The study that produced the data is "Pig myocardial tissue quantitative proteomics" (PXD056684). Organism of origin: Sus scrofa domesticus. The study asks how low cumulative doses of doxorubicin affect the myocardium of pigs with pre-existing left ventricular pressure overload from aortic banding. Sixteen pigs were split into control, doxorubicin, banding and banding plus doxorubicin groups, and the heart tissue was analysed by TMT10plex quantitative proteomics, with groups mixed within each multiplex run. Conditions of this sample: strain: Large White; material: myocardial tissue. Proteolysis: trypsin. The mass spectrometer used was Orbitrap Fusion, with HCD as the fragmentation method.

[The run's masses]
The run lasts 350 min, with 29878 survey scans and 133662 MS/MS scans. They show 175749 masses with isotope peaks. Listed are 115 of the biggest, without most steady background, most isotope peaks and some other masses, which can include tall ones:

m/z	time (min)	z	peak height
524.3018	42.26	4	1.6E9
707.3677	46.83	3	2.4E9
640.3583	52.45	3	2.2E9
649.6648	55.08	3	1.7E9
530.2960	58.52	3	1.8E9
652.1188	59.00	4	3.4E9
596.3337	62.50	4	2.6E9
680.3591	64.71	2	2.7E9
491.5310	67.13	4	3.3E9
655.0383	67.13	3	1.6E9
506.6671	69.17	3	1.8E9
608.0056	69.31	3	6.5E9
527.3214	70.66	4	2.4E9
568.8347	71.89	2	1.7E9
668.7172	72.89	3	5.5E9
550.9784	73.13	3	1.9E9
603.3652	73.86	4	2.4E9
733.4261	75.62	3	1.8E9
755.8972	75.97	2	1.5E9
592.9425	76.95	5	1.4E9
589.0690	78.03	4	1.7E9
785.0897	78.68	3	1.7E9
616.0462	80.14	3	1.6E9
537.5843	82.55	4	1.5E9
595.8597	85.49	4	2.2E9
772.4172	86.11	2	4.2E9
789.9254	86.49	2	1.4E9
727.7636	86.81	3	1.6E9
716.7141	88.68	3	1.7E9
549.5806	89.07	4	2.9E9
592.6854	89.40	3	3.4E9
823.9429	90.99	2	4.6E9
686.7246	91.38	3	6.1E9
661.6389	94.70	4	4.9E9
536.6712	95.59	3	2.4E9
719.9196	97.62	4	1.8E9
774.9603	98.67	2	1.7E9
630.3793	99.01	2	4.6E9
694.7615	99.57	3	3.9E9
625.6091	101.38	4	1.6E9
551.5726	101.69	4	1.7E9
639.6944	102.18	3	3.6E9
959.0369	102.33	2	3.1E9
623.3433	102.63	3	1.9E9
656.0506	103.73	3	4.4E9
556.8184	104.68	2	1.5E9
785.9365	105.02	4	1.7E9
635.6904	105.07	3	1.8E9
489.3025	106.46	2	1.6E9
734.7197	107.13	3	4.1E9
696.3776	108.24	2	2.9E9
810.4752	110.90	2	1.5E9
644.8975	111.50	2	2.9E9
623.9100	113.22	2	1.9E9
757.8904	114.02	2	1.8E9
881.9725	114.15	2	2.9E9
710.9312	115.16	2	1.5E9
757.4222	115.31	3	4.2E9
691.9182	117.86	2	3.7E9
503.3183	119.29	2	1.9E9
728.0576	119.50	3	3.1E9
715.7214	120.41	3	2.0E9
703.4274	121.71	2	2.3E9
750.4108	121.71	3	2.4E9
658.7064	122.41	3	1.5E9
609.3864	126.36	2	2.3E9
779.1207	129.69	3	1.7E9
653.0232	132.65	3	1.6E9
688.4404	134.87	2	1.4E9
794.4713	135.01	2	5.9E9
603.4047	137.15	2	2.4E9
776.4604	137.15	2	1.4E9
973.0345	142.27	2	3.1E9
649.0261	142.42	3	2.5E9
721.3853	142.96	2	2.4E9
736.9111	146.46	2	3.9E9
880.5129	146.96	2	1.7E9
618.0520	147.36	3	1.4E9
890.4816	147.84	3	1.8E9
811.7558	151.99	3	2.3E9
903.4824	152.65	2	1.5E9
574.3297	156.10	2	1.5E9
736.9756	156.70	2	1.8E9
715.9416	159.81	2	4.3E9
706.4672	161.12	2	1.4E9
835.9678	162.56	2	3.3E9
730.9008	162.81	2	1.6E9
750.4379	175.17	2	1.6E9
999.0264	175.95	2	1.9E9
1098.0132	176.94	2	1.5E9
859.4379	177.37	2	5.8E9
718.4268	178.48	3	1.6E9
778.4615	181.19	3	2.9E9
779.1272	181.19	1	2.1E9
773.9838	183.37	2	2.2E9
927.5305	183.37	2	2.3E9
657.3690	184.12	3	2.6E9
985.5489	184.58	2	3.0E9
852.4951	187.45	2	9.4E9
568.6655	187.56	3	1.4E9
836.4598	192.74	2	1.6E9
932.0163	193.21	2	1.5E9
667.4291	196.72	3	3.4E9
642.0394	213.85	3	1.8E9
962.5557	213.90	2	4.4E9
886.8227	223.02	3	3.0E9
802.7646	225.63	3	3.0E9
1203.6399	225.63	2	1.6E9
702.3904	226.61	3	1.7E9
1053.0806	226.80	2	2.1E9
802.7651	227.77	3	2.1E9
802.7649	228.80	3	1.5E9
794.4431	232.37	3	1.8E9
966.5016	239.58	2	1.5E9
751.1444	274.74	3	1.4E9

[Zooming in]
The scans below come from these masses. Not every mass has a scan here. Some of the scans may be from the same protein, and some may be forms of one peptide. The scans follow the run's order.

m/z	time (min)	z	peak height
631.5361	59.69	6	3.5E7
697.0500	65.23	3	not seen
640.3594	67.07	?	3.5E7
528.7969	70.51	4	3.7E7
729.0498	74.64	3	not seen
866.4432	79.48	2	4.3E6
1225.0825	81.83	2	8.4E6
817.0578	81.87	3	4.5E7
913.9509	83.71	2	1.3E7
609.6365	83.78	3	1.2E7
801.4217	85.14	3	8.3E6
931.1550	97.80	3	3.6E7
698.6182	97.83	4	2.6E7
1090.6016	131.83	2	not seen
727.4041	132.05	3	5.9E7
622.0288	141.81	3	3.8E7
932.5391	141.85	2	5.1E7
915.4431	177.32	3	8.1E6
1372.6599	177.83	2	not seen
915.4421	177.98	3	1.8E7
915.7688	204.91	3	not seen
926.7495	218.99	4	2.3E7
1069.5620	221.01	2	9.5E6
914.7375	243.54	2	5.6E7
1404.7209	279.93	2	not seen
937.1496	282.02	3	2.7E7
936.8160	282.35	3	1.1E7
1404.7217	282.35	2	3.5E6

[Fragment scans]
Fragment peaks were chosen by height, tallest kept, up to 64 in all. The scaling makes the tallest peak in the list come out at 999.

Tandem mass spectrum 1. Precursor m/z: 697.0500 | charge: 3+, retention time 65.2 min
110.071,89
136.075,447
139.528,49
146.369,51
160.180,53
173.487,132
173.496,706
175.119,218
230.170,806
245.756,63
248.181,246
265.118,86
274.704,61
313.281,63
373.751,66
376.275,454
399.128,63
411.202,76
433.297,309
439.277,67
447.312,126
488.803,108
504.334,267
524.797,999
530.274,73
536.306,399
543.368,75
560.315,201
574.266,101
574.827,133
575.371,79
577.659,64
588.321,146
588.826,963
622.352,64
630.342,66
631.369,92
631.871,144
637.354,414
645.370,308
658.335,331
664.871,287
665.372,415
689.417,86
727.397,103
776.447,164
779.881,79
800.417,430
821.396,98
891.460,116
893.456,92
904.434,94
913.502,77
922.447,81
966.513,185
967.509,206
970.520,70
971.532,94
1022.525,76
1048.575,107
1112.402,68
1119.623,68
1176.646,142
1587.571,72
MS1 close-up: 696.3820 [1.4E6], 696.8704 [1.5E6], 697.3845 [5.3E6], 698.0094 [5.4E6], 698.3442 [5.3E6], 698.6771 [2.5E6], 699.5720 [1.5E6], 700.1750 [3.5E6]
Matched peaks:
m/z 136.075: immonium Y
m/z 230.170: whole tag
m/z 265.118: internal YT
m/z 376.275: y1+
m/z 524.797: b6++
m/z 536.306: y2+
m/z 560.315: b7++
m/z 588.826: b8++
m/z 637.354: y3+
m/z 645.370: b9++
m/z 800.417: y4+
m/z 913.502: y5+
m/z 970.520: y6+
m/z 1119.623: b7+
m/z 1176.646: b8+
Putative IDs:
1) [+229.1629]-K[+229.1629]ASMGDAGLYTC[+57.0215]K[+229.1629] | confident
From: Titin (A0A480SN35)

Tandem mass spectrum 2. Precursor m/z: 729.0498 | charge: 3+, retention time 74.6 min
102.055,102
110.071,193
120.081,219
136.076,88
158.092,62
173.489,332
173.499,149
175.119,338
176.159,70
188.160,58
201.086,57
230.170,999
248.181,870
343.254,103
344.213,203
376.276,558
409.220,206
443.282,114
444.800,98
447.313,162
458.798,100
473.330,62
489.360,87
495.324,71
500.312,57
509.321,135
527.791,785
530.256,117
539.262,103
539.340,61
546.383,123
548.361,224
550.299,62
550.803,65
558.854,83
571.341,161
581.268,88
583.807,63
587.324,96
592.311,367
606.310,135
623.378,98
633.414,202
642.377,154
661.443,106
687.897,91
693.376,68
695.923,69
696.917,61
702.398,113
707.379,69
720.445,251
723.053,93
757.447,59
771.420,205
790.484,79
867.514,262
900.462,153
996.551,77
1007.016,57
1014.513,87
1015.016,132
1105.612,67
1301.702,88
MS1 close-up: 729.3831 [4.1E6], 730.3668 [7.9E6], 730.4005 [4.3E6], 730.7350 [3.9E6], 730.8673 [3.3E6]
Matched peaks:
m/z 102.055: immonium E
m/z 120.081: immonium F
m/z 158.092: y1-NH3+
m/z 175.119: y1+
m/z 230.170: whole tag
m/z 409.220: y3+
m/z 458.798: b4++
m/z 500.312: b5-H2O++
m/z 509.321: b5++
m/z 558.854: b6++
m/z 581.268: y5+
m/z 623.378: b7++
m/z 687.897: b8++
m/z 723.053: prec-H2O+++
Putative IDs:
1) [+229.1629]-K[+229.1629]LSETVEETEGN[+0.9840]SFR | probable
From: Titin (A0A480SN35)

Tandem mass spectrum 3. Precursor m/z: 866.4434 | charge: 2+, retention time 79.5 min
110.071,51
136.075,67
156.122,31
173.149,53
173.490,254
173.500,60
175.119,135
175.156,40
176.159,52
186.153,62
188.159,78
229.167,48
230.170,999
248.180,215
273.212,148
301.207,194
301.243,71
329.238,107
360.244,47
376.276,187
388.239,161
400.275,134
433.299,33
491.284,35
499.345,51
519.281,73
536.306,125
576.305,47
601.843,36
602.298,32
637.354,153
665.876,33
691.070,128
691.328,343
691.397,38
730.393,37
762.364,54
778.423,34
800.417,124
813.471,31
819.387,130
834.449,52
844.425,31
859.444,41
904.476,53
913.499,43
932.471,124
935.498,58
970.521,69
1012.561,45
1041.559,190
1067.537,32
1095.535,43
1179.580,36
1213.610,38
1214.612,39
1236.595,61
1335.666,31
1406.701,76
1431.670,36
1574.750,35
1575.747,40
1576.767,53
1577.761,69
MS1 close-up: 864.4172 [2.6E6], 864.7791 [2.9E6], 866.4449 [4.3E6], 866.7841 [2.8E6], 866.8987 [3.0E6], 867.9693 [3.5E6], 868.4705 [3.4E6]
Against scan 1, this peptide measures about 357.26 Da lighter. Shared peaks include scan 1's y1+, y2+, y3+, y4+, y5+ and y6+. Moved by the same mass: scan 1's b7+ to 762.364 (b6+ here), b8+ to 819.387 (b7+ here).
Matched peaks:
m/z 136.075: immonium Y
m/z 230.170: whole tag
m/z 273.212: a1+
m/z 301.207: b1+
m/z 360.244: a2+
m/z 376.276: y1+
m/z 388.239: b2+
m/z 491.284: a3+
m/z 519.281: b3+
m/z 536.306: y2+
m/z 576.305: b4+
m/z 637.354: y3+
m/z 691.328: b5+
m/z 762.364: b6+
m/z 800.417: y4+
m/z 819.387: b7+
m/z 904.476: a8+
m/z 913.499: y5+
m/z 932.471: b8+
m/z 970.521: y6+
m/z 1041.559: y7+
m/z 1067.537: a9+
m/z 1095.535: b9+
m/z 1213.610: y9+
m/z 1214.612: y9+ M+1
m/z 1431.670: y11+
Putative IDs:
1) [+229.1629]-ASMGDAGLYTC[+57.0215]K[+229.1629] | confident
From: Titin (A0A480SN35)

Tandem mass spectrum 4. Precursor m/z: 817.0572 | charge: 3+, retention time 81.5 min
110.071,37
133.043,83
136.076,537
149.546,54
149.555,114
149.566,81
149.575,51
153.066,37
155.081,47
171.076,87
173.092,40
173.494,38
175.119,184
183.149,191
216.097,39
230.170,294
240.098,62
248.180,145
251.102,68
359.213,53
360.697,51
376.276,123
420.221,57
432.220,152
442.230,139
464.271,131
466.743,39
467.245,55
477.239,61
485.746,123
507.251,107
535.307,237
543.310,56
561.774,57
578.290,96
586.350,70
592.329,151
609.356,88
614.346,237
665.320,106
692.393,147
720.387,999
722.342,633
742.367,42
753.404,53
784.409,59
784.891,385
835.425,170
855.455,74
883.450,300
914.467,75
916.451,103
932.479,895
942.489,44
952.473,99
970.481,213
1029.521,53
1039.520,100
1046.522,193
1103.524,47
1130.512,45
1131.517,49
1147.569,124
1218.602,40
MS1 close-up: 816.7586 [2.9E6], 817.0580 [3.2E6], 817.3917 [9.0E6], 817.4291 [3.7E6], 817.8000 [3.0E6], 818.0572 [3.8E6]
Matched peaks:
m/z 133.043: immonium C(cam)
m/z 136.076: immonium Y
m/z 155.081: internal TA-H2O
m/z 173.092: internal TA
m/z 175.119: y1+
m/z 216.097: internal TN
m/z 230.170: whole tag
m/z 251.102: internal YS
m/z 420.221: y4+
m/z 464.271: b2+
m/z 466.743: y10++
m/z 507.251: y5+
m/z 535.307: b3+
m/z 578.290: y6+
m/z 592.329: b4+
m/z 665.320: y7+
m/z 692.393: a5+
m/z 720.387: b5+
m/z 722.342: y8+
m/z 835.425: y9+
m/z 855.455: a6+
m/z 883.450: b6+
m/z 914.467: y10-H2O+
m/z 932.479: y10+
m/z 942.489: a7+
m/z 952.473: b7-H2O+
m/z 970.481: b7+
m/z 1046.522: y11+
m/z 1130.512: b8+
m/z 1131.517: b8+ M+1
m/z 1147.569: y12+
m/z 1218.602: y13+
Putative IDs:
1) [+229.1629]-SFAGQYSC[+57.0215]TATNPIGSASSSAR | confident
From: Titin (A0A480SN35)

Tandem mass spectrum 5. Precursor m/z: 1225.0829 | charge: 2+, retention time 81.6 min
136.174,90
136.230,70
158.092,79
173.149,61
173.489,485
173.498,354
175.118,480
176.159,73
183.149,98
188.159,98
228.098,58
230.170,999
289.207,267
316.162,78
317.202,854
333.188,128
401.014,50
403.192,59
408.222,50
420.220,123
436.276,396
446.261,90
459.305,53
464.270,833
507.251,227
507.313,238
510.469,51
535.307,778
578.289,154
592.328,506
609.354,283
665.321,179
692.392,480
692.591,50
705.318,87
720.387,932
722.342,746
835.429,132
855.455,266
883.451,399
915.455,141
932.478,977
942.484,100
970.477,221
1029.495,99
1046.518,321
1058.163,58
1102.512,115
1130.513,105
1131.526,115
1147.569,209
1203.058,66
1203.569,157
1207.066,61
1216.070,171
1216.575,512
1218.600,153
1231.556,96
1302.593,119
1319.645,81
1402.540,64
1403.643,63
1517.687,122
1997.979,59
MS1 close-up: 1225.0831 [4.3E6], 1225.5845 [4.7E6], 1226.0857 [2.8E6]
The same neutral mass as scan 4, in a different charge state and at about the same time. Recurring here: scan 4's y6+, y7+, y8+, y9+, y10+, y11+, y12+ and y13+.
Matched peaks:
m/z 158.092: y1-NH3+
m/z 175.118: y1+
m/z 230.170: whole tag
m/z 289.207: a1+
m/z 316.162: y3-NH3+
m/z 317.202: b1+
m/z 333.188: y3+
m/z 403.192: y4-NH3+
m/z 420.220: y4+
m/z 436.276: a2+
m/z 446.261: b2-H2O+
m/z 464.270: b2+
m/z 507.251: y5+
m/z 507.313: a3+
m/z 535.307: b3+
m/z 578.289: y6+
m/z 592.328: b4+
m/z 665.321: y7+
m/z 692.392: a5+
m/z 705.318: y8-NH3+
m/z 720.387: b5+
m/z 722.342: y8+
m/z 835.429: y9+
m/z 855.455: a6+
m/z 883.451: b6+
m/z 915.455: y10-NH3+
m/z 932.478: y10+
m/z 942.484: a7+
m/z 970.477: b7+
m/z 1029.495: y11-NH3+
m/z 1046.518: y11+
m/z 1102.512: a8+
m/z 1130.513: b8+
m/z 1131.526: b8+ M+1
m/z 1147.569: y12+
m/z 1203.569: a9+
m/z 1216.070: prec-H2O++
m/z 1216.575: prec-NH3++
m/z 1218.600: y13+
m/z 1231.556: b9+
m/z 1302.593: b10+
m/z 1319.645: y14+
m/z 1403.643: b11+
m/z 1517.687: b12+
Putative IDs:
1) [+229.1629]-SFAGQYSC[+57.0215]TATNPIGSASSSAR | confident
From: Titin (A0A480SN35)

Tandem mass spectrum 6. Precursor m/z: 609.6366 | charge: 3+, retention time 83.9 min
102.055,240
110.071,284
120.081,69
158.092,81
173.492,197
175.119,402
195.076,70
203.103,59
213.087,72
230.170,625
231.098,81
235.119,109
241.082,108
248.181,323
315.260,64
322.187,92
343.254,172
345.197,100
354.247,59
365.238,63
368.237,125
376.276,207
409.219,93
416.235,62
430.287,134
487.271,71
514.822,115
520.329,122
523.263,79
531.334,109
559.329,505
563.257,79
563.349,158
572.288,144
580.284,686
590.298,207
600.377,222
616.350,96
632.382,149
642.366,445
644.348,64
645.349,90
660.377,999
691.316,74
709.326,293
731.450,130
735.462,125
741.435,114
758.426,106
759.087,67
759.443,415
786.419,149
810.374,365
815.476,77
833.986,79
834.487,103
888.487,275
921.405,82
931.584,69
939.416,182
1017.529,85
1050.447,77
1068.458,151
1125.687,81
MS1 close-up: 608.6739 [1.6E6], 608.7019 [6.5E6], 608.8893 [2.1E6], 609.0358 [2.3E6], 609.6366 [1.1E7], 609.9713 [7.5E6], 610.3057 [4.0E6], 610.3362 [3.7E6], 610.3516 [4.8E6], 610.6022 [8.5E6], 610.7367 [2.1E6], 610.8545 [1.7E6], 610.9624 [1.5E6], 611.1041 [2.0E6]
Matched peaks:
m/z 102.055: immonium E
m/z 120.081: immonium F
m/z 158.092: y1-NH3+
m/z 175.119: y1+
m/z 203.103: internal ET-CO
m/z 213.087: internal ET-H2O
m/z 230.170: whole tag
m/z 231.098: internal ET
m/z 315.260: a1+
m/z 322.187: y2+
m/z 343.254: b1+
m/z 409.219: y3+
m/z 430.287: b2+
m/z 523.263: y4+
m/z 531.334: a3+
m/z 559.329: b3+
m/z 563.257: y5-NH3+
m/z 580.284: y5+
m/z 632.382: a4+
m/z 642.366: b4-H2O+
m/z 660.377: b4+
m/z 691.316: y6-H2O+
m/z 709.326: y6+
m/z 731.450: a5+
m/z 741.435: b5-H2O+
m/z 759.443: b5+
m/z 810.374: y7+
m/z 888.487: b6+
m/z 921.405: y8-H2O+
m/z 939.416: y8+
m/z 1017.529: b7+
m/z 1050.447: y9-H2O+
m/z 1068.458: y9+
Putative IDs:
1) [+229.1629]-LSETVEETEGNSFR | confident
From: Titin (A0A480SN35)

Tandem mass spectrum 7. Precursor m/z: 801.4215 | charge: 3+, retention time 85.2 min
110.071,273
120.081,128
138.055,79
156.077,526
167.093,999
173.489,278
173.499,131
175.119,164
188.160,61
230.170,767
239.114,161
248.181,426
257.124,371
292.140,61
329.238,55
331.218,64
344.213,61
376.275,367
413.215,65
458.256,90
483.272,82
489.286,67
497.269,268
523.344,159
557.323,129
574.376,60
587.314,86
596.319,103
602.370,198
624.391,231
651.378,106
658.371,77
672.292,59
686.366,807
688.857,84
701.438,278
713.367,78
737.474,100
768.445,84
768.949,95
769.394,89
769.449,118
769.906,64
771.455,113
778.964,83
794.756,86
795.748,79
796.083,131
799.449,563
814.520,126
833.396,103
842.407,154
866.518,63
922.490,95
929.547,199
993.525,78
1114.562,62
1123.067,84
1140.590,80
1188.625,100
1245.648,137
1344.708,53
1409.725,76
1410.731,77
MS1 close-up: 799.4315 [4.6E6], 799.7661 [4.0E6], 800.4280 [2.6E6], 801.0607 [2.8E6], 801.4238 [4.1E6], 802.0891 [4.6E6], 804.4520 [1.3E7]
Matched peaks:
m/z 110.071: immonium H
m/z 120.081: immonium F
m/z 230.170: whole tag
m/z 344.213: b1+
m/z 376.275: y1+
m/z 458.256: b2+
m/z 497.269: b6++
m/z 523.344: y2+
m/z 557.323: b3+
m/z 587.314: b8-H2O++
m/z 596.319: b8++
m/z 624.391: y3+
m/z 658.371: a4+
m/z 686.366: b4+
m/z 688.857: b10++
m/z 737.474: y4+
m/z 771.455: a5+
m/z 795.748: prec-NH3+++
m/z 796.083: prec-NH3+++ M+1
m/z 799.449: b5+
m/z 833.396: b12++
m/z 866.518: y5+
m/z 993.525: b6+
m/z 1140.590: y7+
m/z 1245.648: b9-NH3+
m/z 1409.725: y10+
m/z 1410.731: y10+ M+1
Putative IDs:
1) [+229.1629]-NNVEIH[+57.0215]PTANC[+57.0215]EITFK[+229.1629] | probable
From: Titin (A0A480SN35)

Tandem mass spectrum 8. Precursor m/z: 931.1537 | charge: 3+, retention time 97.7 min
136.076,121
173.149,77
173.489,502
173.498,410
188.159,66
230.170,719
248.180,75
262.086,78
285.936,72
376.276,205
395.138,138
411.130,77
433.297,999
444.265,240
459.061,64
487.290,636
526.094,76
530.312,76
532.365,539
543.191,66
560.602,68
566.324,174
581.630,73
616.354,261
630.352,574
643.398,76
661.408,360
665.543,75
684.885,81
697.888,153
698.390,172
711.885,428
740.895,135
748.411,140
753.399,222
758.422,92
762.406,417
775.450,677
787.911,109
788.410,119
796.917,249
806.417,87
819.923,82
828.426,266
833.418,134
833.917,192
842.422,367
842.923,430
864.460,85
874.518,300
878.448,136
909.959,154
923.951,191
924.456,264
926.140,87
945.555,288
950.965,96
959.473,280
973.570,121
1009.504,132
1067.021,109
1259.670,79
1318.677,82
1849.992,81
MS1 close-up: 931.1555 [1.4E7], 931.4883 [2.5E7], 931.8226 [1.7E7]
Matched peaks:
m/z 136.076: immonium Y
m/z 230.170: whole tag
m/z 262.086: internal TC[+57.0215]
m/z 376.276: y1+
m/z 395.138: internal C[+57.0215]YA
m/z 433.297: y2+
m/z 444.265: b2+
m/z 487.290: b5++
m/z 530.312: internal DK[+229.1629]G
m/z 532.365: y3+
m/z 566.324: b7++
m/z 630.352: b8++
m/z 643.398: y4-H2O+
m/z 661.408: y4+
m/z 711.885: b9++
m/z 753.399: b10-H2O++
m/z 758.422: y5-NH3+
m/z 762.406: b10++
m/z 775.450: y5+
m/z 833.418: b11-H2O++
m/z 833.917: b11-NH3++
m/z 842.422: b11++
m/z 842.923: b11++ M+1
m/z 874.518: y6+
m/z 923.951: b12++
m/z 924.456: b12++ M+1
m/z 945.555: y7+
m/z 950.965: b13-NH3++
m/z 959.473: b13++
m/z 973.570: b5+
Putative IDs:
1) [+229.1629]-VDK[+229.1629]GDTGQYTC[+57.0215]YAVNEVGK[+229.1629] | confident
From: Titin (A0A480SN35)

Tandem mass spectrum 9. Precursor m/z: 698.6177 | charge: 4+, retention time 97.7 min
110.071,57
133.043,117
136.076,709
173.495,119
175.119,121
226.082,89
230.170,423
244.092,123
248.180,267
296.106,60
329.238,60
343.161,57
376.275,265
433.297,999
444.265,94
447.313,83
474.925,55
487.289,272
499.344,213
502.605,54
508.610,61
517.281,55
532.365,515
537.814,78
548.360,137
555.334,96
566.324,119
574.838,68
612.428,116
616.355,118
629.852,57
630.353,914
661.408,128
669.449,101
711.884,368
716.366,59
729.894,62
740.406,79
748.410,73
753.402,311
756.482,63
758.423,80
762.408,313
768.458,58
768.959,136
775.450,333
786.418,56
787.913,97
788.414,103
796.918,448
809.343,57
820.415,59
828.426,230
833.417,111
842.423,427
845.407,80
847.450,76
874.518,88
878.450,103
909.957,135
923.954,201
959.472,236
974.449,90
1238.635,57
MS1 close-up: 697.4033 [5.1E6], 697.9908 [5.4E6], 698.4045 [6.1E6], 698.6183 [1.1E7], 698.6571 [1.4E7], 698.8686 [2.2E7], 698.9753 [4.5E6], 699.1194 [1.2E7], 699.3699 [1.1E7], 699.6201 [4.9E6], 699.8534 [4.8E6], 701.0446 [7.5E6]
The same neutral mass as scan 8, in a different charge state and at about the same time. The peaks in common include that scan's b12++, b13++, y1+, y2+, y3+, y4+, y5+ and y6+.
Matched peaks:
m/z 133.043: immonium C(cam)
m/z 136.076: immonium Y
m/z 226.082: internal NE-H2O
m/z 230.170: whole tag
m/z 244.092: internal NE
m/z 329.238: b1+
m/z 343.161: internal VNE
m/z 376.275: y1+
m/z 433.297: y2+
m/z 444.265: b2+
m/z 487.289: b5++
m/z 532.365: y3+
m/z 537.814: b6++
m/z 566.324: b7++
m/z 630.353: b8++
m/z 661.408: y4+
m/z 711.884: b9++
m/z 753.402: b10-H2O++
m/z 758.423: y5-NH3+
m/z 762.408: b10++
m/z 775.450: y5+
m/z 833.417: b11-H2O++
m/z 842.423: b11++
m/z 874.518: y6+
m/z 923.954: b12++
m/z 959.472: b13++
Putative IDs:
1) [+229.1629]-VDK[+229.1629]GDTGQYTC[+57.0215]YAVNEVGK[+229.1629] | confident
From: Titin (A0A480SN35)

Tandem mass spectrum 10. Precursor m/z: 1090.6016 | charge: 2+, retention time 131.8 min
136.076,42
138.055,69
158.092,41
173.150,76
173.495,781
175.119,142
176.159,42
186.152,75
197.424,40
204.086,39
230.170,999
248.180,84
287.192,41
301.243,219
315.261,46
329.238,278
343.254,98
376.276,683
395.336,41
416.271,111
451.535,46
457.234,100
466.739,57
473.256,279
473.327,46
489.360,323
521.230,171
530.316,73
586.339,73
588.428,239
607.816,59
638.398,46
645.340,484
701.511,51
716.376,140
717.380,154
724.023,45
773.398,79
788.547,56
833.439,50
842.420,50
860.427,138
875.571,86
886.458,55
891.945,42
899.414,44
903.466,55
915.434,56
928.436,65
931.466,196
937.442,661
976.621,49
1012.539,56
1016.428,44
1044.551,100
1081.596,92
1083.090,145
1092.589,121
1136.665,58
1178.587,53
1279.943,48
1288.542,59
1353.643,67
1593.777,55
Matched peaks:
m/z 230.170: whole tag
m/z 301.243: a1+
m/z 329.238: b1+
m/z 376.276: y1+
m/z 416.271: b2+
m/z 489.360: y2+
m/z 530.316: b3+
m/z 588.428: y3+
m/z 645.340: b4+
m/z 701.511: y4+
m/z 716.376: b5+
m/z 773.398: b6+
m/z 788.547: y5+
m/z 842.420: b7-H2O+
m/z 860.427: b7+
m/z 875.571: y6+
m/z 931.466: b8+
m/z 976.621: y7+
m/z 1044.551: b9+
m/z 1081.596: prec-H2O++
m/z 1136.665: y8+
Putative IDs:
1) [+229.1629]-VSNDAGSALC[+57.0215]TSSIVIK[+229.1629] | confident
From: Titin (A0A480SN35)

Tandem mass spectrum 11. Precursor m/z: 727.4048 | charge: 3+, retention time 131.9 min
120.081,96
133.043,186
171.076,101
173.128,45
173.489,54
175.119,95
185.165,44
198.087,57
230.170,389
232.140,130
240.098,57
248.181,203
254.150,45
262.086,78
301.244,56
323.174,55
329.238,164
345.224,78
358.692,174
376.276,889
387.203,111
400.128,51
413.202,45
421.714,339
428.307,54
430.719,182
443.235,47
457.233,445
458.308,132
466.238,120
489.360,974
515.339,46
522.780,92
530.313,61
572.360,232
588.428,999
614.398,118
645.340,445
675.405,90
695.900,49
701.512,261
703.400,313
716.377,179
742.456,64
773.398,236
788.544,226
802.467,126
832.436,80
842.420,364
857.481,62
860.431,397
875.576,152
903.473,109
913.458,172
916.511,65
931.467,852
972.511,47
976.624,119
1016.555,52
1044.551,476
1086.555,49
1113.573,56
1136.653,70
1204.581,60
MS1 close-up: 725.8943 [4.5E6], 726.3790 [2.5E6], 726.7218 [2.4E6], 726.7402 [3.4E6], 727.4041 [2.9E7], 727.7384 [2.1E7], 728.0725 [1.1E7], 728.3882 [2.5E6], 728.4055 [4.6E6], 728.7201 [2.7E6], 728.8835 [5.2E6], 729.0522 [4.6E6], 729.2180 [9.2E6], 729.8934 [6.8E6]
Same neutral mass as scan 10, in a different charge state and at about the same time. Shared peaks include that scan's y1+, y2+, y3+, y4+, y5+, y6+, y7+ and y8+.
Matched peaks:
m/z 133.043: immonium C(cam)
m/z 230.170: whole tag
m/z 262.086: internal C[+57.0215]T
m/z 301.244: a1+
m/z 329.238: b1+
m/z 376.276: y1+
m/z 489.360: y2+
m/z 530.313: b3+
m/z 588.428: y3+
m/z 645.340: b4+
m/z 695.900: y11-NH3++
m/z 701.512: y4+
m/z 716.377: b5+
m/z 773.398: b6+
m/z 788.544: y5+
m/z 832.436: a7+
m/z 842.420: b7-H2O+
m/z 860.431: b7+
m/z 875.576: y6+
m/z 903.473: a8+
m/z 913.458: b8-H2O+
m/z 931.467: b8+
m/z 976.624: y7+
m/z 1016.555: a9+
m/z 1044.551: b9+
m/z 1136.653: y8+
m/z 1204.581: b10+
Putative IDs:
1) [+229.1629]-VSNDAGSALC[+57.0215]TSSIVIK[+229.1629] | confident
From: Titin (A0A480SN35)

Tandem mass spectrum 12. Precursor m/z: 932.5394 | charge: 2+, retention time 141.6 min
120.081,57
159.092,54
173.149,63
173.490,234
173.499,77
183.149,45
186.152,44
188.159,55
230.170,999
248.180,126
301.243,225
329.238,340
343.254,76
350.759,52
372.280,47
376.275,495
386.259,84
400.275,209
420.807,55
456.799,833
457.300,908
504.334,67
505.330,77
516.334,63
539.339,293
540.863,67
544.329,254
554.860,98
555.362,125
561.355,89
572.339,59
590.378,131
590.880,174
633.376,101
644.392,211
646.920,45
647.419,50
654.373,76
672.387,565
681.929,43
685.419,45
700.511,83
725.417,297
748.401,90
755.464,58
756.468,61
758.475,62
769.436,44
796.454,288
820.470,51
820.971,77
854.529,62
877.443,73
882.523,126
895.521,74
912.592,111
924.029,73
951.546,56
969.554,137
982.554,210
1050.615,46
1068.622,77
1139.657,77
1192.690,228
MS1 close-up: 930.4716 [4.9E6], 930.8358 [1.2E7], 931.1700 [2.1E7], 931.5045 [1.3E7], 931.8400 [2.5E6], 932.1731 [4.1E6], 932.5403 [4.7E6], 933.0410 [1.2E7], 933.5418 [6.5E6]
Matched peaks:
m/z 159.092: immonium W
m/z 230.170: whole tag
m/z 301.243: a1+
m/z 329.238: b1+
m/z 372.280: a2+
m/z 376.275: y1+
m/z 400.275: b2+
m/z 457.300: b3+
m/z 516.334: a4+
m/z 539.339: y2+
m/z 544.329: b4+
m/z 644.392: a5+
m/z 654.373: b5-H2O+
m/z 672.387: b5+
m/z 725.417: y3+
m/z 769.436: b6+
m/z 796.454: y4+
m/z 854.529: a7+
m/z 882.523: b7+
m/z 895.521: y5+
m/z 924.029: prec-NH3++
m/z 951.546: b8-H2O+
m/z 969.554: b8+
m/z 982.554: y6+
m/z 1050.615: b9-H2O+
m/z 1068.622: b9+
m/z 1139.657: b10+
m/z 1192.690: y8+
Putative IDs:
1) [+229.1629]-VAGSQPISVAWYK[+229.1629] | confident
From: Titin (A0A480SN35)

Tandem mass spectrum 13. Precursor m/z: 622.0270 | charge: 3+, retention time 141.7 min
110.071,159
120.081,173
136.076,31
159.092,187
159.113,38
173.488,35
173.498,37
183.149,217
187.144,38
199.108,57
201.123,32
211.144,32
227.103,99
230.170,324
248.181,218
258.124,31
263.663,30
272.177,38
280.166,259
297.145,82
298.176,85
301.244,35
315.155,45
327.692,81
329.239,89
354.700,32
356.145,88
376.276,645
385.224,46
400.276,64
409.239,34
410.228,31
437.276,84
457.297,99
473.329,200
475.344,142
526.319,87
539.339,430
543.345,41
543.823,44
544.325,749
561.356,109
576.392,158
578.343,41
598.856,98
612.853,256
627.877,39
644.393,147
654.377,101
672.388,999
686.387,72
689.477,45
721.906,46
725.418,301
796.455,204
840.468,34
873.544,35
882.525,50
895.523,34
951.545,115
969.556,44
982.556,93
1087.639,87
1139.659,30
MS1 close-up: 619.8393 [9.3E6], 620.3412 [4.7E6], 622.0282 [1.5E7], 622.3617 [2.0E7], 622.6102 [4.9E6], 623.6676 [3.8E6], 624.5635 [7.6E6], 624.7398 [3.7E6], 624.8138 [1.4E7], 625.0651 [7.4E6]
The same neutral mass as scan 12, in a different charge state and at about the same time. Recurring here: that scan's b8+, b10+, y1+, y2+, y3+, y4+, y5+ and y6+.
Matched peaks:
m/z 136.076: immonium Y
m/z 159.092: immonium W
m/z 183.149: internal PI-CO
m/z 201.123: internal IS
m/z 211.144: internal PI
m/z 230.170: whole tag
m/z 258.124: internal AW
m/z 280.166: internal PIS-H2O
m/z 298.176: internal PIS
m/z 301.244: a1+
m/z 329.239: b1+
m/z 354.700: y3-NH3++
m/z 376.276: y1+
m/z 400.276: b2+
m/z 457.297: b3+
m/z 526.319: b4-H2O+
m/z 539.339: y2+
m/z 544.325: b4+
m/z 644.393: a5+
m/z 654.377: b5-H2O+
m/z 672.388: b5+
m/z 725.418: y3+
m/z 796.455: y4+
m/z 882.525: b7+
m/z 895.523: y5+
m/z 951.545: b8-H2O+
m/z 969.556: b8+
m/z 982.556: y6+
m/z 1139.659: b10+
Putative IDs:
1) [+229.1629]-VAGSQPISVAWYK[+229.1629] | confident
From: Titin (A0A480SN35)

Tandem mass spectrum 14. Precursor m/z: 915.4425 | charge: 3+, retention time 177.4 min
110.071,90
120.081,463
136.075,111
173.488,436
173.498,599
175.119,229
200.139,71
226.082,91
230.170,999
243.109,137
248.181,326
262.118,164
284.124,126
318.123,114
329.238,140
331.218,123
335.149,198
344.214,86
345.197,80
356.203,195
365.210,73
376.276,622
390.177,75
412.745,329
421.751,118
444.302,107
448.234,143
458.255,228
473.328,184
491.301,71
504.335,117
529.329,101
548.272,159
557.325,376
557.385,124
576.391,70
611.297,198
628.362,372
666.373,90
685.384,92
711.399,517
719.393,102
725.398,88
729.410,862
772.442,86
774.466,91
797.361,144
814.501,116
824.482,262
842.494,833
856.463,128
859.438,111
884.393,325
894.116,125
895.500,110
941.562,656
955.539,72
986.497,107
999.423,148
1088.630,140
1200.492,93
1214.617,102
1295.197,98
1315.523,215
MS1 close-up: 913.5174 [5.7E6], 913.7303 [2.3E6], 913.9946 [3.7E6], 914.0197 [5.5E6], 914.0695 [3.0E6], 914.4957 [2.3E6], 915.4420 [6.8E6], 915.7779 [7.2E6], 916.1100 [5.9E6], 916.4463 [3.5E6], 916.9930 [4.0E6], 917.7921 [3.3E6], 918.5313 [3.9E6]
Matched peaks:
m/z 120.081: immonium F
m/z 136.075: immonium Y
m/z 175.119: y1+
m/z 230.170: whole tag
m/z 243.109: internal NQ
m/z 262.118: internal FN
m/z 318.123: y2-NH3+
m/z 335.149: y2+
m/z 344.214: b1+
m/z 390.177: y6-H2O++
m/z 448.234: y3+
m/z 458.255: b2+
m/z 529.329: a3+
m/z 557.325: b3+
m/z 611.297: y4+
m/z 628.362: b4+
m/z 711.399: b5-H2O+
m/z 729.410: b5+
m/z 797.361: y6+
m/z 814.501: a6+
m/z 824.482: b6-H2O+
m/z 842.494: b6+
m/z 884.393: y7+
m/z 941.562: b7+
m/z 999.423: y8+
m/z 1088.630: b8+
m/z 1200.492: y10+
m/z 1315.523: y11+
Putative IDs:
1) [+229.1629]-NNVATLVFNQVDSNDSGEYIC[+57.0215]R | confident
From: Titin (A0A480SN35)

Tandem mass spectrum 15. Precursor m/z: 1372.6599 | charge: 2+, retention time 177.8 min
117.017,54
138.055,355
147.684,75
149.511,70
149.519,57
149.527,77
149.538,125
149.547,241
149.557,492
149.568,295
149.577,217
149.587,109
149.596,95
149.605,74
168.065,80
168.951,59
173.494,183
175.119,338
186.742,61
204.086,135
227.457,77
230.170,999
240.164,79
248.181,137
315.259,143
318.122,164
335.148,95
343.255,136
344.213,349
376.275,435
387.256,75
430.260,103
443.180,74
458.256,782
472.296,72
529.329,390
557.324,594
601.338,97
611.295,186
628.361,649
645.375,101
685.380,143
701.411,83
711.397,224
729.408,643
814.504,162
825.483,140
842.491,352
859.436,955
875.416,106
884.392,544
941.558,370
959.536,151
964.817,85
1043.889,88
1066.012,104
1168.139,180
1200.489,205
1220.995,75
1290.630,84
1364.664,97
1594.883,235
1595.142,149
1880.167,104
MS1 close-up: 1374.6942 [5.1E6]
The same neutral mass as scan 14, at another charge and at about the same time. The peaks in common include scan 14's b5+, b6+, b7+, y1+, y2+, y4+, y7+ and y10+.
Matched peaks:
m/z 175.119: y1+
m/z 230.170: whole tag
m/z 318.122: y2-NH3+
m/z 335.148: y2+
m/z 344.213: b1+
m/z 430.260: a2+
m/z 458.256: b2+
m/z 529.329: a3+
m/z 557.324: b3+
m/z 611.295: y4+
m/z 628.361: b4+
m/z 701.411: a5+
m/z 711.397: b5-H2O+
m/z 729.408: b5+
m/z 842.491: b6+
m/z 884.392: y7+
m/z 941.558: b7+
m/z 1200.489: y10+
Putative IDs:
1) [+229.1629]-NNVATLVFNQVDSNDSGEYIC[+57.0215]R | confident
From: Titin (A0A480SN35)

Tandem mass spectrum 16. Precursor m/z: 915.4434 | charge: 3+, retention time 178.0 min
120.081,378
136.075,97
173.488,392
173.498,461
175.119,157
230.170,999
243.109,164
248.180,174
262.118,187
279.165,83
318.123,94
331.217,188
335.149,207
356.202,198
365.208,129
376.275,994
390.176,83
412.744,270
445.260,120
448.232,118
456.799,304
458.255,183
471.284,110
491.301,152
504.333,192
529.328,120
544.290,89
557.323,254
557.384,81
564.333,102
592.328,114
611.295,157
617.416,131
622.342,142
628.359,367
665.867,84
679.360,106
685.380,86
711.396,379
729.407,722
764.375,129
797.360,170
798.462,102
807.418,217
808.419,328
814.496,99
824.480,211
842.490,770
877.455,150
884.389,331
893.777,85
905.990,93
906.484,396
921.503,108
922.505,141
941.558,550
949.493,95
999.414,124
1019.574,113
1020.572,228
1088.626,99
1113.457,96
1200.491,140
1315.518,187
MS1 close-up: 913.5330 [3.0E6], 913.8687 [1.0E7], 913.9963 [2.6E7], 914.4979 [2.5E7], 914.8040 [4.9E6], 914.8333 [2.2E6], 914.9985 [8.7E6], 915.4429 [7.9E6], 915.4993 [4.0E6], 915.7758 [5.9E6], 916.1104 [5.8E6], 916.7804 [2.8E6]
The same precursor as scan 14. Recurring here: that scan's y2+, y3+, y4+, y6+, y7+, y8+, y10+ and y11+.
Matched peaks:
m/z 120.081: immonium F
m/z 136.075: immonium Y
m/z 175.119: y1+
m/z 230.170: whole tag
m/z 243.109: internal NQ
m/z 262.118: internal FN
m/z 318.123: y2-NH3+
m/z 335.149: y2+
m/z 390.176: y6-H2O++
m/z 448.232: y3+
m/z 458.255: b2+
m/z 529.328: a3+
m/z 557.323: b3+
m/z 611.295: y4+
m/z 628.359: b4+
m/z 711.396: b5-H2O+
m/z 729.407: b5+
m/z 797.360: y6+
m/z 814.496: a6+
m/z 824.480: b6-H2O+
m/z 842.490: b6+
m/z 884.389: y7+
m/z 941.558: b7+
m/z 999.414: y8+
m/z 1088.626: b8+
m/z 1113.457: y9+
m/z 1200.491: y10+
m/z 1315.518: y11+
Putative IDs:
1) [+229.1629]-NNVATLVFNQVDSNDSGEYIC[+57.0215]R | confident
From: Titin (A0A480SN35)
Probable second peptide in the scan: [+229.1629]-TNFSQVLWMDK[+229.1629] (2+), giving y1+ 376.275, b2+ 445.260, y2+ 491.301, b3+ 592.328, y3+ 622.342, b4+ 679.360, b5+ 807.418, y4+ 808.419, b6+ 906.484, y5+ 921.503, b7+ 1019.574, y6+ 1020.572

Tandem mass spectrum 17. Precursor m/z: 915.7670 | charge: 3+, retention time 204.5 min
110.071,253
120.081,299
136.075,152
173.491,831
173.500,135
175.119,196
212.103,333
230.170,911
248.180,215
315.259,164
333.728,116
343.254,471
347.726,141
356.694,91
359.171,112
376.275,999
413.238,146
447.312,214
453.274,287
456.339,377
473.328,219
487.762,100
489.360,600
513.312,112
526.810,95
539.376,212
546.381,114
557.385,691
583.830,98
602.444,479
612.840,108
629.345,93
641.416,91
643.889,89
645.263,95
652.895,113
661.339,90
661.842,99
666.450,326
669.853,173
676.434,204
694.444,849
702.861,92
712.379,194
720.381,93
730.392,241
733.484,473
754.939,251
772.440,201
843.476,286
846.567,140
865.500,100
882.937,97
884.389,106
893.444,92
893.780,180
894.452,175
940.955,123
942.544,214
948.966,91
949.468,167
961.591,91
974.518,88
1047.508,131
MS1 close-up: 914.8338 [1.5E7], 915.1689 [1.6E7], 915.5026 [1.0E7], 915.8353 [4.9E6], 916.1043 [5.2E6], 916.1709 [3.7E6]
Matched peaks:
m/z 120.081: immonium F
m/z 136.075: immonium Y
m/z 175.119: y1+
m/z 230.170: whole tag
m/z 629.345: b4+
m/z 712.379: b5-H2O+
m/z 730.392: b5+
m/z 843.476: b6+
m/z 884.389: y7+
m/z 942.544: b7+
Putative IDs:
1) [+229.1629]-N[+0.9840]NVATLVFNQVDSNDSGEYIC[+57.0215]R | possible
2) [+229.1629]-NN[+0.9840]VATLVFNQVDSNDSGEYIC[+57.0215]R | unlikely
The fragments leave the site open.
From: Titin (A0A480SN35), if the peptide is right

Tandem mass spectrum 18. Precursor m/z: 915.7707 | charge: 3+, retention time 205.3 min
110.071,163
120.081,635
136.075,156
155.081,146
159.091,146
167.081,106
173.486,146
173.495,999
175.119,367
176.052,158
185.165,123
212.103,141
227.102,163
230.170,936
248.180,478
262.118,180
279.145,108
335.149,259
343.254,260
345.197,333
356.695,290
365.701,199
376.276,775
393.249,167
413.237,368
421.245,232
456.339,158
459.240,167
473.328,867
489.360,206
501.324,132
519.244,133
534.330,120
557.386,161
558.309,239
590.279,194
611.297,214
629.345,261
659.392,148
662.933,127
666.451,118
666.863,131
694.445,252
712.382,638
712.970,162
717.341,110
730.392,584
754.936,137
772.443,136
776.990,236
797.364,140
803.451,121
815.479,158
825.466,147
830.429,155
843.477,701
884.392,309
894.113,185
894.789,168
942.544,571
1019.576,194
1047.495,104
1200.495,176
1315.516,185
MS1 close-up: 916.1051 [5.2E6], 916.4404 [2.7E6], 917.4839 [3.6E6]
Relative to scan 16, the neutral mass is about 0.98 Da heavier. The peaks in common include that scan's y1+, y2+, y4+, y6+, y7+, y10+ and y11+. Moved by the same mass: that scan's b2+ to 459.240, b3+ to 558.309, b4+ to 629.345, b5+ to 730.392, b6+ to 843.477.
Matched peaks:
m/z 120.081: immonium F
m/z 136.075: immonium Y
m/z 175.119: y1+
m/z 230.170: whole tag
m/z 335.149: y2+
m/z 345.197: b1+
m/z 459.240: b2+
m/z 558.309: b3+
m/z 611.297: y4+
m/z 629.345: b4+
m/z 712.382: b5-H2O+
m/z 730.392: b5+
m/z 797.364: y6+
m/z 815.479: a6+
m/z 825.466: b6-H2O+
m/z 843.477: b6+
m/z 884.392: y7+
m/z 942.544: b7+
m/z 1200.495: y10+
m/z 1315.516: y11+
Putative IDs:
1) [+229.1629]-N[+0.9840]NVATLVFNQVDSNDSGEYIC[+57.0215]R | probable
From: Titin (A0A480SN35)

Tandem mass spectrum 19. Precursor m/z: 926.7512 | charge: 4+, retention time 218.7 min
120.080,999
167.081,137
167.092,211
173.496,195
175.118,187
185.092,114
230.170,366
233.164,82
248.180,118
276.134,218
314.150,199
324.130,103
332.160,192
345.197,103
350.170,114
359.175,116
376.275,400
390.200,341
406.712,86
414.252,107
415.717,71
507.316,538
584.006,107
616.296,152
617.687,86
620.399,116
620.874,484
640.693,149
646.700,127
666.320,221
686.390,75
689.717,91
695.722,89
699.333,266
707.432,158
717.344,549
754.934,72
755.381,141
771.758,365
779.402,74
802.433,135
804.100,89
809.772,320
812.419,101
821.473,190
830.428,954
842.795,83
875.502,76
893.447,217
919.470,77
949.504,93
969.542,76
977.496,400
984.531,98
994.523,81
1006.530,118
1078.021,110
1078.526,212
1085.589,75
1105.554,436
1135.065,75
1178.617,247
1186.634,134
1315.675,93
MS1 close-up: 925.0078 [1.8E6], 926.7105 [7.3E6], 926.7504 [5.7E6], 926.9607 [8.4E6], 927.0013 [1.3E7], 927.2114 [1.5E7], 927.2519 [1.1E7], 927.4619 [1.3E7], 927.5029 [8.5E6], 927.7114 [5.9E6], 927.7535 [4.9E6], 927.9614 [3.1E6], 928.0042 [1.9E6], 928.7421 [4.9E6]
Matched peaks:
m/z 120.080: immonium F
m/z 175.118: y1+
m/z 230.170: whole tag
m/z 345.197: b1+
m/z 414.252: b7+++
m/z 584.006: b12+++
m/z 617.687: b13+++
m/z 620.874: b7++
m/z 646.700: b14+++
m/z 666.320: y5+
m/z 695.722: b15+++
m/z 754.934: b10++
m/z 771.758: b17+++
m/z 779.402: y6+
m/z 809.772: b18+++
m/z 842.795: b19+++
m/z 875.502: b12++
m/z 893.447: y7+
m/z 969.542: b14++
m/z 1006.530: y8+
m/z 1178.617: y10+
Putative IDs:
1) [+229.1629]-DGRPLK[+229.1629]DGPNIQTSFLDNVATLNIFQTDR | confident
From: Titin (A0A480SN35)

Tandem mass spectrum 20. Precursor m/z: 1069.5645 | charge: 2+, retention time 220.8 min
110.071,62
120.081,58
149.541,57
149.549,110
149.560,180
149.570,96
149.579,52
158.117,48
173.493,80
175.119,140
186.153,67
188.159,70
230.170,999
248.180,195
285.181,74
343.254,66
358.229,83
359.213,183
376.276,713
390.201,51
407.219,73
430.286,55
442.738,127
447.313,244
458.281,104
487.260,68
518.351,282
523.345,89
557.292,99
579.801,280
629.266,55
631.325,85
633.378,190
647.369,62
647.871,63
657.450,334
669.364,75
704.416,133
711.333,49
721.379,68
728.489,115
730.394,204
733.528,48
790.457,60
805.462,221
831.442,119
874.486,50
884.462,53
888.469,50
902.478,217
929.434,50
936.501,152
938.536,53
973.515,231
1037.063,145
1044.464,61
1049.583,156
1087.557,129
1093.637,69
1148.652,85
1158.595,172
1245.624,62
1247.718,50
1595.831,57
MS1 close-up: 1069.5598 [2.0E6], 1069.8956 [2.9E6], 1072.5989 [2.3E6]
Matched peaks:
m/z 120.081: immonium F
m/z 230.170: whole tag
m/z 376.276: y1+
m/z 390.201: b1+
m/z 523.345: y2+
m/z 711.333: b4+
m/z 929.434: b6+
m/z 1093.637: y8+
Putative IDs:
1) [+229.1629]-C[+57.0215]SFSFANGTAVLEFK[+229.1629] picked at isotope +2 | possible
2) [+229.1629]-C[+57.0215]SFSFAN[+0.9840]GTAVLEFK[+229.1629] picked at isotope +1 | unlikely
A deamidated peptide is hard to tell from a heavier isotope of the unmodified one.
From: Titin (A0A480SN35), if the peptide is right

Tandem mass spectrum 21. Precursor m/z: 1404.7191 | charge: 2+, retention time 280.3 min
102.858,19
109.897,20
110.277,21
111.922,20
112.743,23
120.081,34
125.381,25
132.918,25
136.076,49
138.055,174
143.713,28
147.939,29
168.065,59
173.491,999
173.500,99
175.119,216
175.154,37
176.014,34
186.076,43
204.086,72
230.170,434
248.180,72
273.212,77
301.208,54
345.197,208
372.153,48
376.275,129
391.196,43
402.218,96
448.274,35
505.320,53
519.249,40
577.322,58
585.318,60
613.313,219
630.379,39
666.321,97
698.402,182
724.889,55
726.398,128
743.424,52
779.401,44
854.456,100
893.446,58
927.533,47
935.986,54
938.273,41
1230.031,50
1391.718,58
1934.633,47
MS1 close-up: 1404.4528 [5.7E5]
Compared with scan 19, the neutral mass is about 895.55 Da lighter. Recurring here: that scan's b1+, y1+, y5+, y6+ and y7+.
Matched peaks:
m/z 120.081: immonium F
m/z 175.119: y1+
m/z 230.170: whole tag
m/z 345.197: b1+
m/z 391.196: y3+
m/z 402.218: b2+
m/z 519.249: y4+
m/z 585.318: a4+
m/z 613.313: b4+
m/z 666.321: y5+
m/z 698.402: a5+
m/z 726.398: b5+
m/z 779.401: y6+
m/z 854.456: b6+
m/z 893.446: y7+
m/z 1391.718: y12+
Putative IDs:
1) [+229.1629]-DGPNIQTSFLDNVATLNIFQTDR | confident
From: Titin (A0A480SN35)

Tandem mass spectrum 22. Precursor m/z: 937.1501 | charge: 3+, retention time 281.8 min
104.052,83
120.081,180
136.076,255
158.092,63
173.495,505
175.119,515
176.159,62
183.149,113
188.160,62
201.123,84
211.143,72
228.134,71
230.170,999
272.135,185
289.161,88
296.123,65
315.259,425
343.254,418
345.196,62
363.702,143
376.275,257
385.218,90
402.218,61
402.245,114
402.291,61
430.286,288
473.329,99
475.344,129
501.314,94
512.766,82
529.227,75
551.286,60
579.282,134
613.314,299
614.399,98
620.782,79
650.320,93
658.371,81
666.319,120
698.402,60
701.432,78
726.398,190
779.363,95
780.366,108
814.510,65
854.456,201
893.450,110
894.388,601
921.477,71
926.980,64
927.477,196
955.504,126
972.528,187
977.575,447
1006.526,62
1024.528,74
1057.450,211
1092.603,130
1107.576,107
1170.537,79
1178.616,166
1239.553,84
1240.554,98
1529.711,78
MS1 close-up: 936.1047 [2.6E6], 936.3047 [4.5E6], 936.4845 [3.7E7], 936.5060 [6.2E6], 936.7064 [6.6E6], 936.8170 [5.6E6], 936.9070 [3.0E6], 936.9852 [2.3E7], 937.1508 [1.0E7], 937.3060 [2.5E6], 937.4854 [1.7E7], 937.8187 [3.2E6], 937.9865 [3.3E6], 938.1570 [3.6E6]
Matched peaks:
m/z 120.081: immonium F
m/z 158.092: y1-NH3+
m/z 175.119: y1+
m/z 230.170: whole tag
m/z 272.135: y2-H2O+
m/z 345.196: b1+
m/z 402.218: b2+
m/z 613.314: b4+
m/z 666.319: y5+
m/z 698.402: a5+
m/z 726.398: b5+
m/z 854.456: b6+
m/z 893.450: y7+
m/z 927.477: y16++
m/z 955.504: b7+
m/z 1006.526: y8+
m/z 1024.528: b8-H2O+
m/z 1107.576: y9+
m/z 1178.616: y10+
Putative IDs:
1) [+229.1629]-DGPNIQTSFLDNVATLNIFQTDR picked at isotope +1 | confident
From: Titin (A0A480SN35)

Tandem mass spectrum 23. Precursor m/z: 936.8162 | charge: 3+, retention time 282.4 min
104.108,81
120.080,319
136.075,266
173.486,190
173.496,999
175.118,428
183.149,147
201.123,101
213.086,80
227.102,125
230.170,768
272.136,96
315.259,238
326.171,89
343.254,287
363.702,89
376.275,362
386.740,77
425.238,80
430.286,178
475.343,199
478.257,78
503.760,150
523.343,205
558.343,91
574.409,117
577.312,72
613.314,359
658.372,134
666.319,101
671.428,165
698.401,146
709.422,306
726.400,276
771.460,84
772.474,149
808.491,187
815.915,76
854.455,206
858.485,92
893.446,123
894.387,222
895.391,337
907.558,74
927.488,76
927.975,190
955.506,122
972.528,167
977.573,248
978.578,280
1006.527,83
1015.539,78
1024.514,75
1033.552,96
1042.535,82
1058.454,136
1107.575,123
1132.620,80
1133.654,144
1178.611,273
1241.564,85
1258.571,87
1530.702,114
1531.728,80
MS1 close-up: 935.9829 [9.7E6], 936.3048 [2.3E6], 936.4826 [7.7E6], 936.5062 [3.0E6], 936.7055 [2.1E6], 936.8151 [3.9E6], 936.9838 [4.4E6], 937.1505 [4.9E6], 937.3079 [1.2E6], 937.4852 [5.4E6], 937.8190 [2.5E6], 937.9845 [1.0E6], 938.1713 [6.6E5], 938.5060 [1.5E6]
The same neutral mass as scan 21, at another charge, but 2 min later. Shared peaks include that scan's b4+, b5+, b6+, y1+, y5+ and y7+.
Matched peaks:
m/z 120.080: immonium F
m/z 175.118: y1+
m/z 230.170: whole tag
m/z 272.136: y2-H2O+
m/z 613.314: b4+
m/z 666.319: y5+
m/z 698.401: a5+
m/z 726.400: b5+
m/z 854.455: b6+
m/z 893.446: y7+
m/z 955.506: b7+
m/z 1006.527: y8+
m/z 1024.514: b8-H2O+
m/z 1042.535: b8+
m/z 1107.575: y9+
m/z 1178.611: y10+
Putative IDs:
1) [+229.1629]-DGPNIQTSFLDNVATLNIFQTDR | confident
From: Titin (A0A480SN35)

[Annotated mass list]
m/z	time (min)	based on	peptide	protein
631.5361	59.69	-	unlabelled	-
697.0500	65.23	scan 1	[+229.1629]-K[+229.1629]ASMGDAGLYTC[+57.0215]K[+229.1629]	Titin (A0A480SN35)
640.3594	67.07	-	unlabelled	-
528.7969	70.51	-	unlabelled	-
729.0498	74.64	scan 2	[+229.1629]-K[+229.1629]LSETVEETEGN[+0.9840]SFR	Titin (A0A480SN35)
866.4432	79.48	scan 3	[+229.1629]-ASMGDAGLYTC[+57.0215]K[+229.1629]	Titin (A0A480SN35)
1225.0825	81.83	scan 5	[+229.1629]-SFAGQYSC[+57.0215]TATNPIGSASSSAR	Titin (A0A480SN35)
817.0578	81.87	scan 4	[+229.1629]-SFAGQYSC[+57.0215]TATNPIGSASSSAR	Titin (A0A480SN35)
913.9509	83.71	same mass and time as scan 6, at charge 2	[+229.1629]-LSETVEETEGNSFR	Titin (A0A480SN35)
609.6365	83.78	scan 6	[+229.1629]-LSETVEETEGNSFR	Titin (A0A480SN35)
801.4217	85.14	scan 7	[+229.1629]-NNVEIH[+57.0215]PTANC[+57.0215]EITFK[+229.1629]	Titin (A0A480SN35)
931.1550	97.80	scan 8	[+229.1629]-VDK[+229.1629]GDTGQYTC[+57.0215]YAVNEVGK[+229.1629]	Titin (A0A480SN35)
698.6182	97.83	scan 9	[+229.1629]-VDK[+229.1629]GDTGQYTC[+57.0215]YAVNEVGK[+229.1629]	Titin (A0A480SN35)
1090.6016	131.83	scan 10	[+229.1629]-VSNDAGSALC[+57.0215]TSSIVIK[+229.1629]	Titin (A0A480SN35)
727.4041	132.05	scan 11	[+229.1629]-VSNDAGSALC[+57.0215]TSSIVIK[+229.1629]	Titin (A0A480SN35)
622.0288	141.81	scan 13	[+229.1629]-VAGSQPISVAWYK[+229.1629]	Titin (A0A480SN35)
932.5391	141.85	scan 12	[+229.1629]-VAGSQPISVAWYK[+229.1629]	Titin (A0A480SN35)
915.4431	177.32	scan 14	[+229.1629]-NNVATLVFNQVDSNDSGEYIC[+57.0215]R	Titin (A0A480SN35)
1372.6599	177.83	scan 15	[+229.1629]-NNVATLVFNQVDSNDSGEYIC[+57.0215]R	Titin (A0A480SN35)
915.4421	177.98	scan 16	[+229.1629]-NNVATLVFNQVDSNDSGEYIC[+57.0215]R	Titin (A0A480SN35)
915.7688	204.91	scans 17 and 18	[+229.1629]-N[+0.9840]NVATLVFNQVDSNDSGEYIC[+57.0215]R	Titin (A0A480SN35)
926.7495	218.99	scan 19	[+229.1629]-DGRPLK[+229.1629]DGPNIQTSFLDNVATLNIFQTDR	Titin (A0A480SN35)
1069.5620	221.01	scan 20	[+229.1629]-C[+57.0215]SFSFANGTAVLEFK[+229.1629] picked at isotope +2 (uncertain)	Titin (A0A480SN35), if the peptide is right
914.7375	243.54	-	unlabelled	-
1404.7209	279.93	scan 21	[+229.1629]-DGPNIQTSFLDNVATLNIFQTDR	Titin (A0A480SN35)
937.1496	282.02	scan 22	[+229.1629]-DGPNIQTSFLDNVATLNIFQTDR picked at isotope +1	Titin (A0A480SN35)
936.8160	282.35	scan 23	[+229.1629]-DGPNIQTSFLDNVATLNIFQTDR	Titin (A0A480SN35)
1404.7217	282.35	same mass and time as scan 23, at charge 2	[+229.1629]-DGPNIQTSFLDNVATLNIFQTDR	Titin (A0A480SN35)

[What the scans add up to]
- Scans 1, 2, 3, 4, 5, 6, 7, 8, 9, 10, 11, 12, 13, 14, 15, 16, 18, 19, 21, 22 and 23: 12 peptides of Titin (A0A480SN35). These scans cover residues 3480-3501, 3560-3610, 3682-3700, 3721-3735, 3740-3768 and 3778-3807 of its 28113 residues. Scans 17 and 20 may belong here too.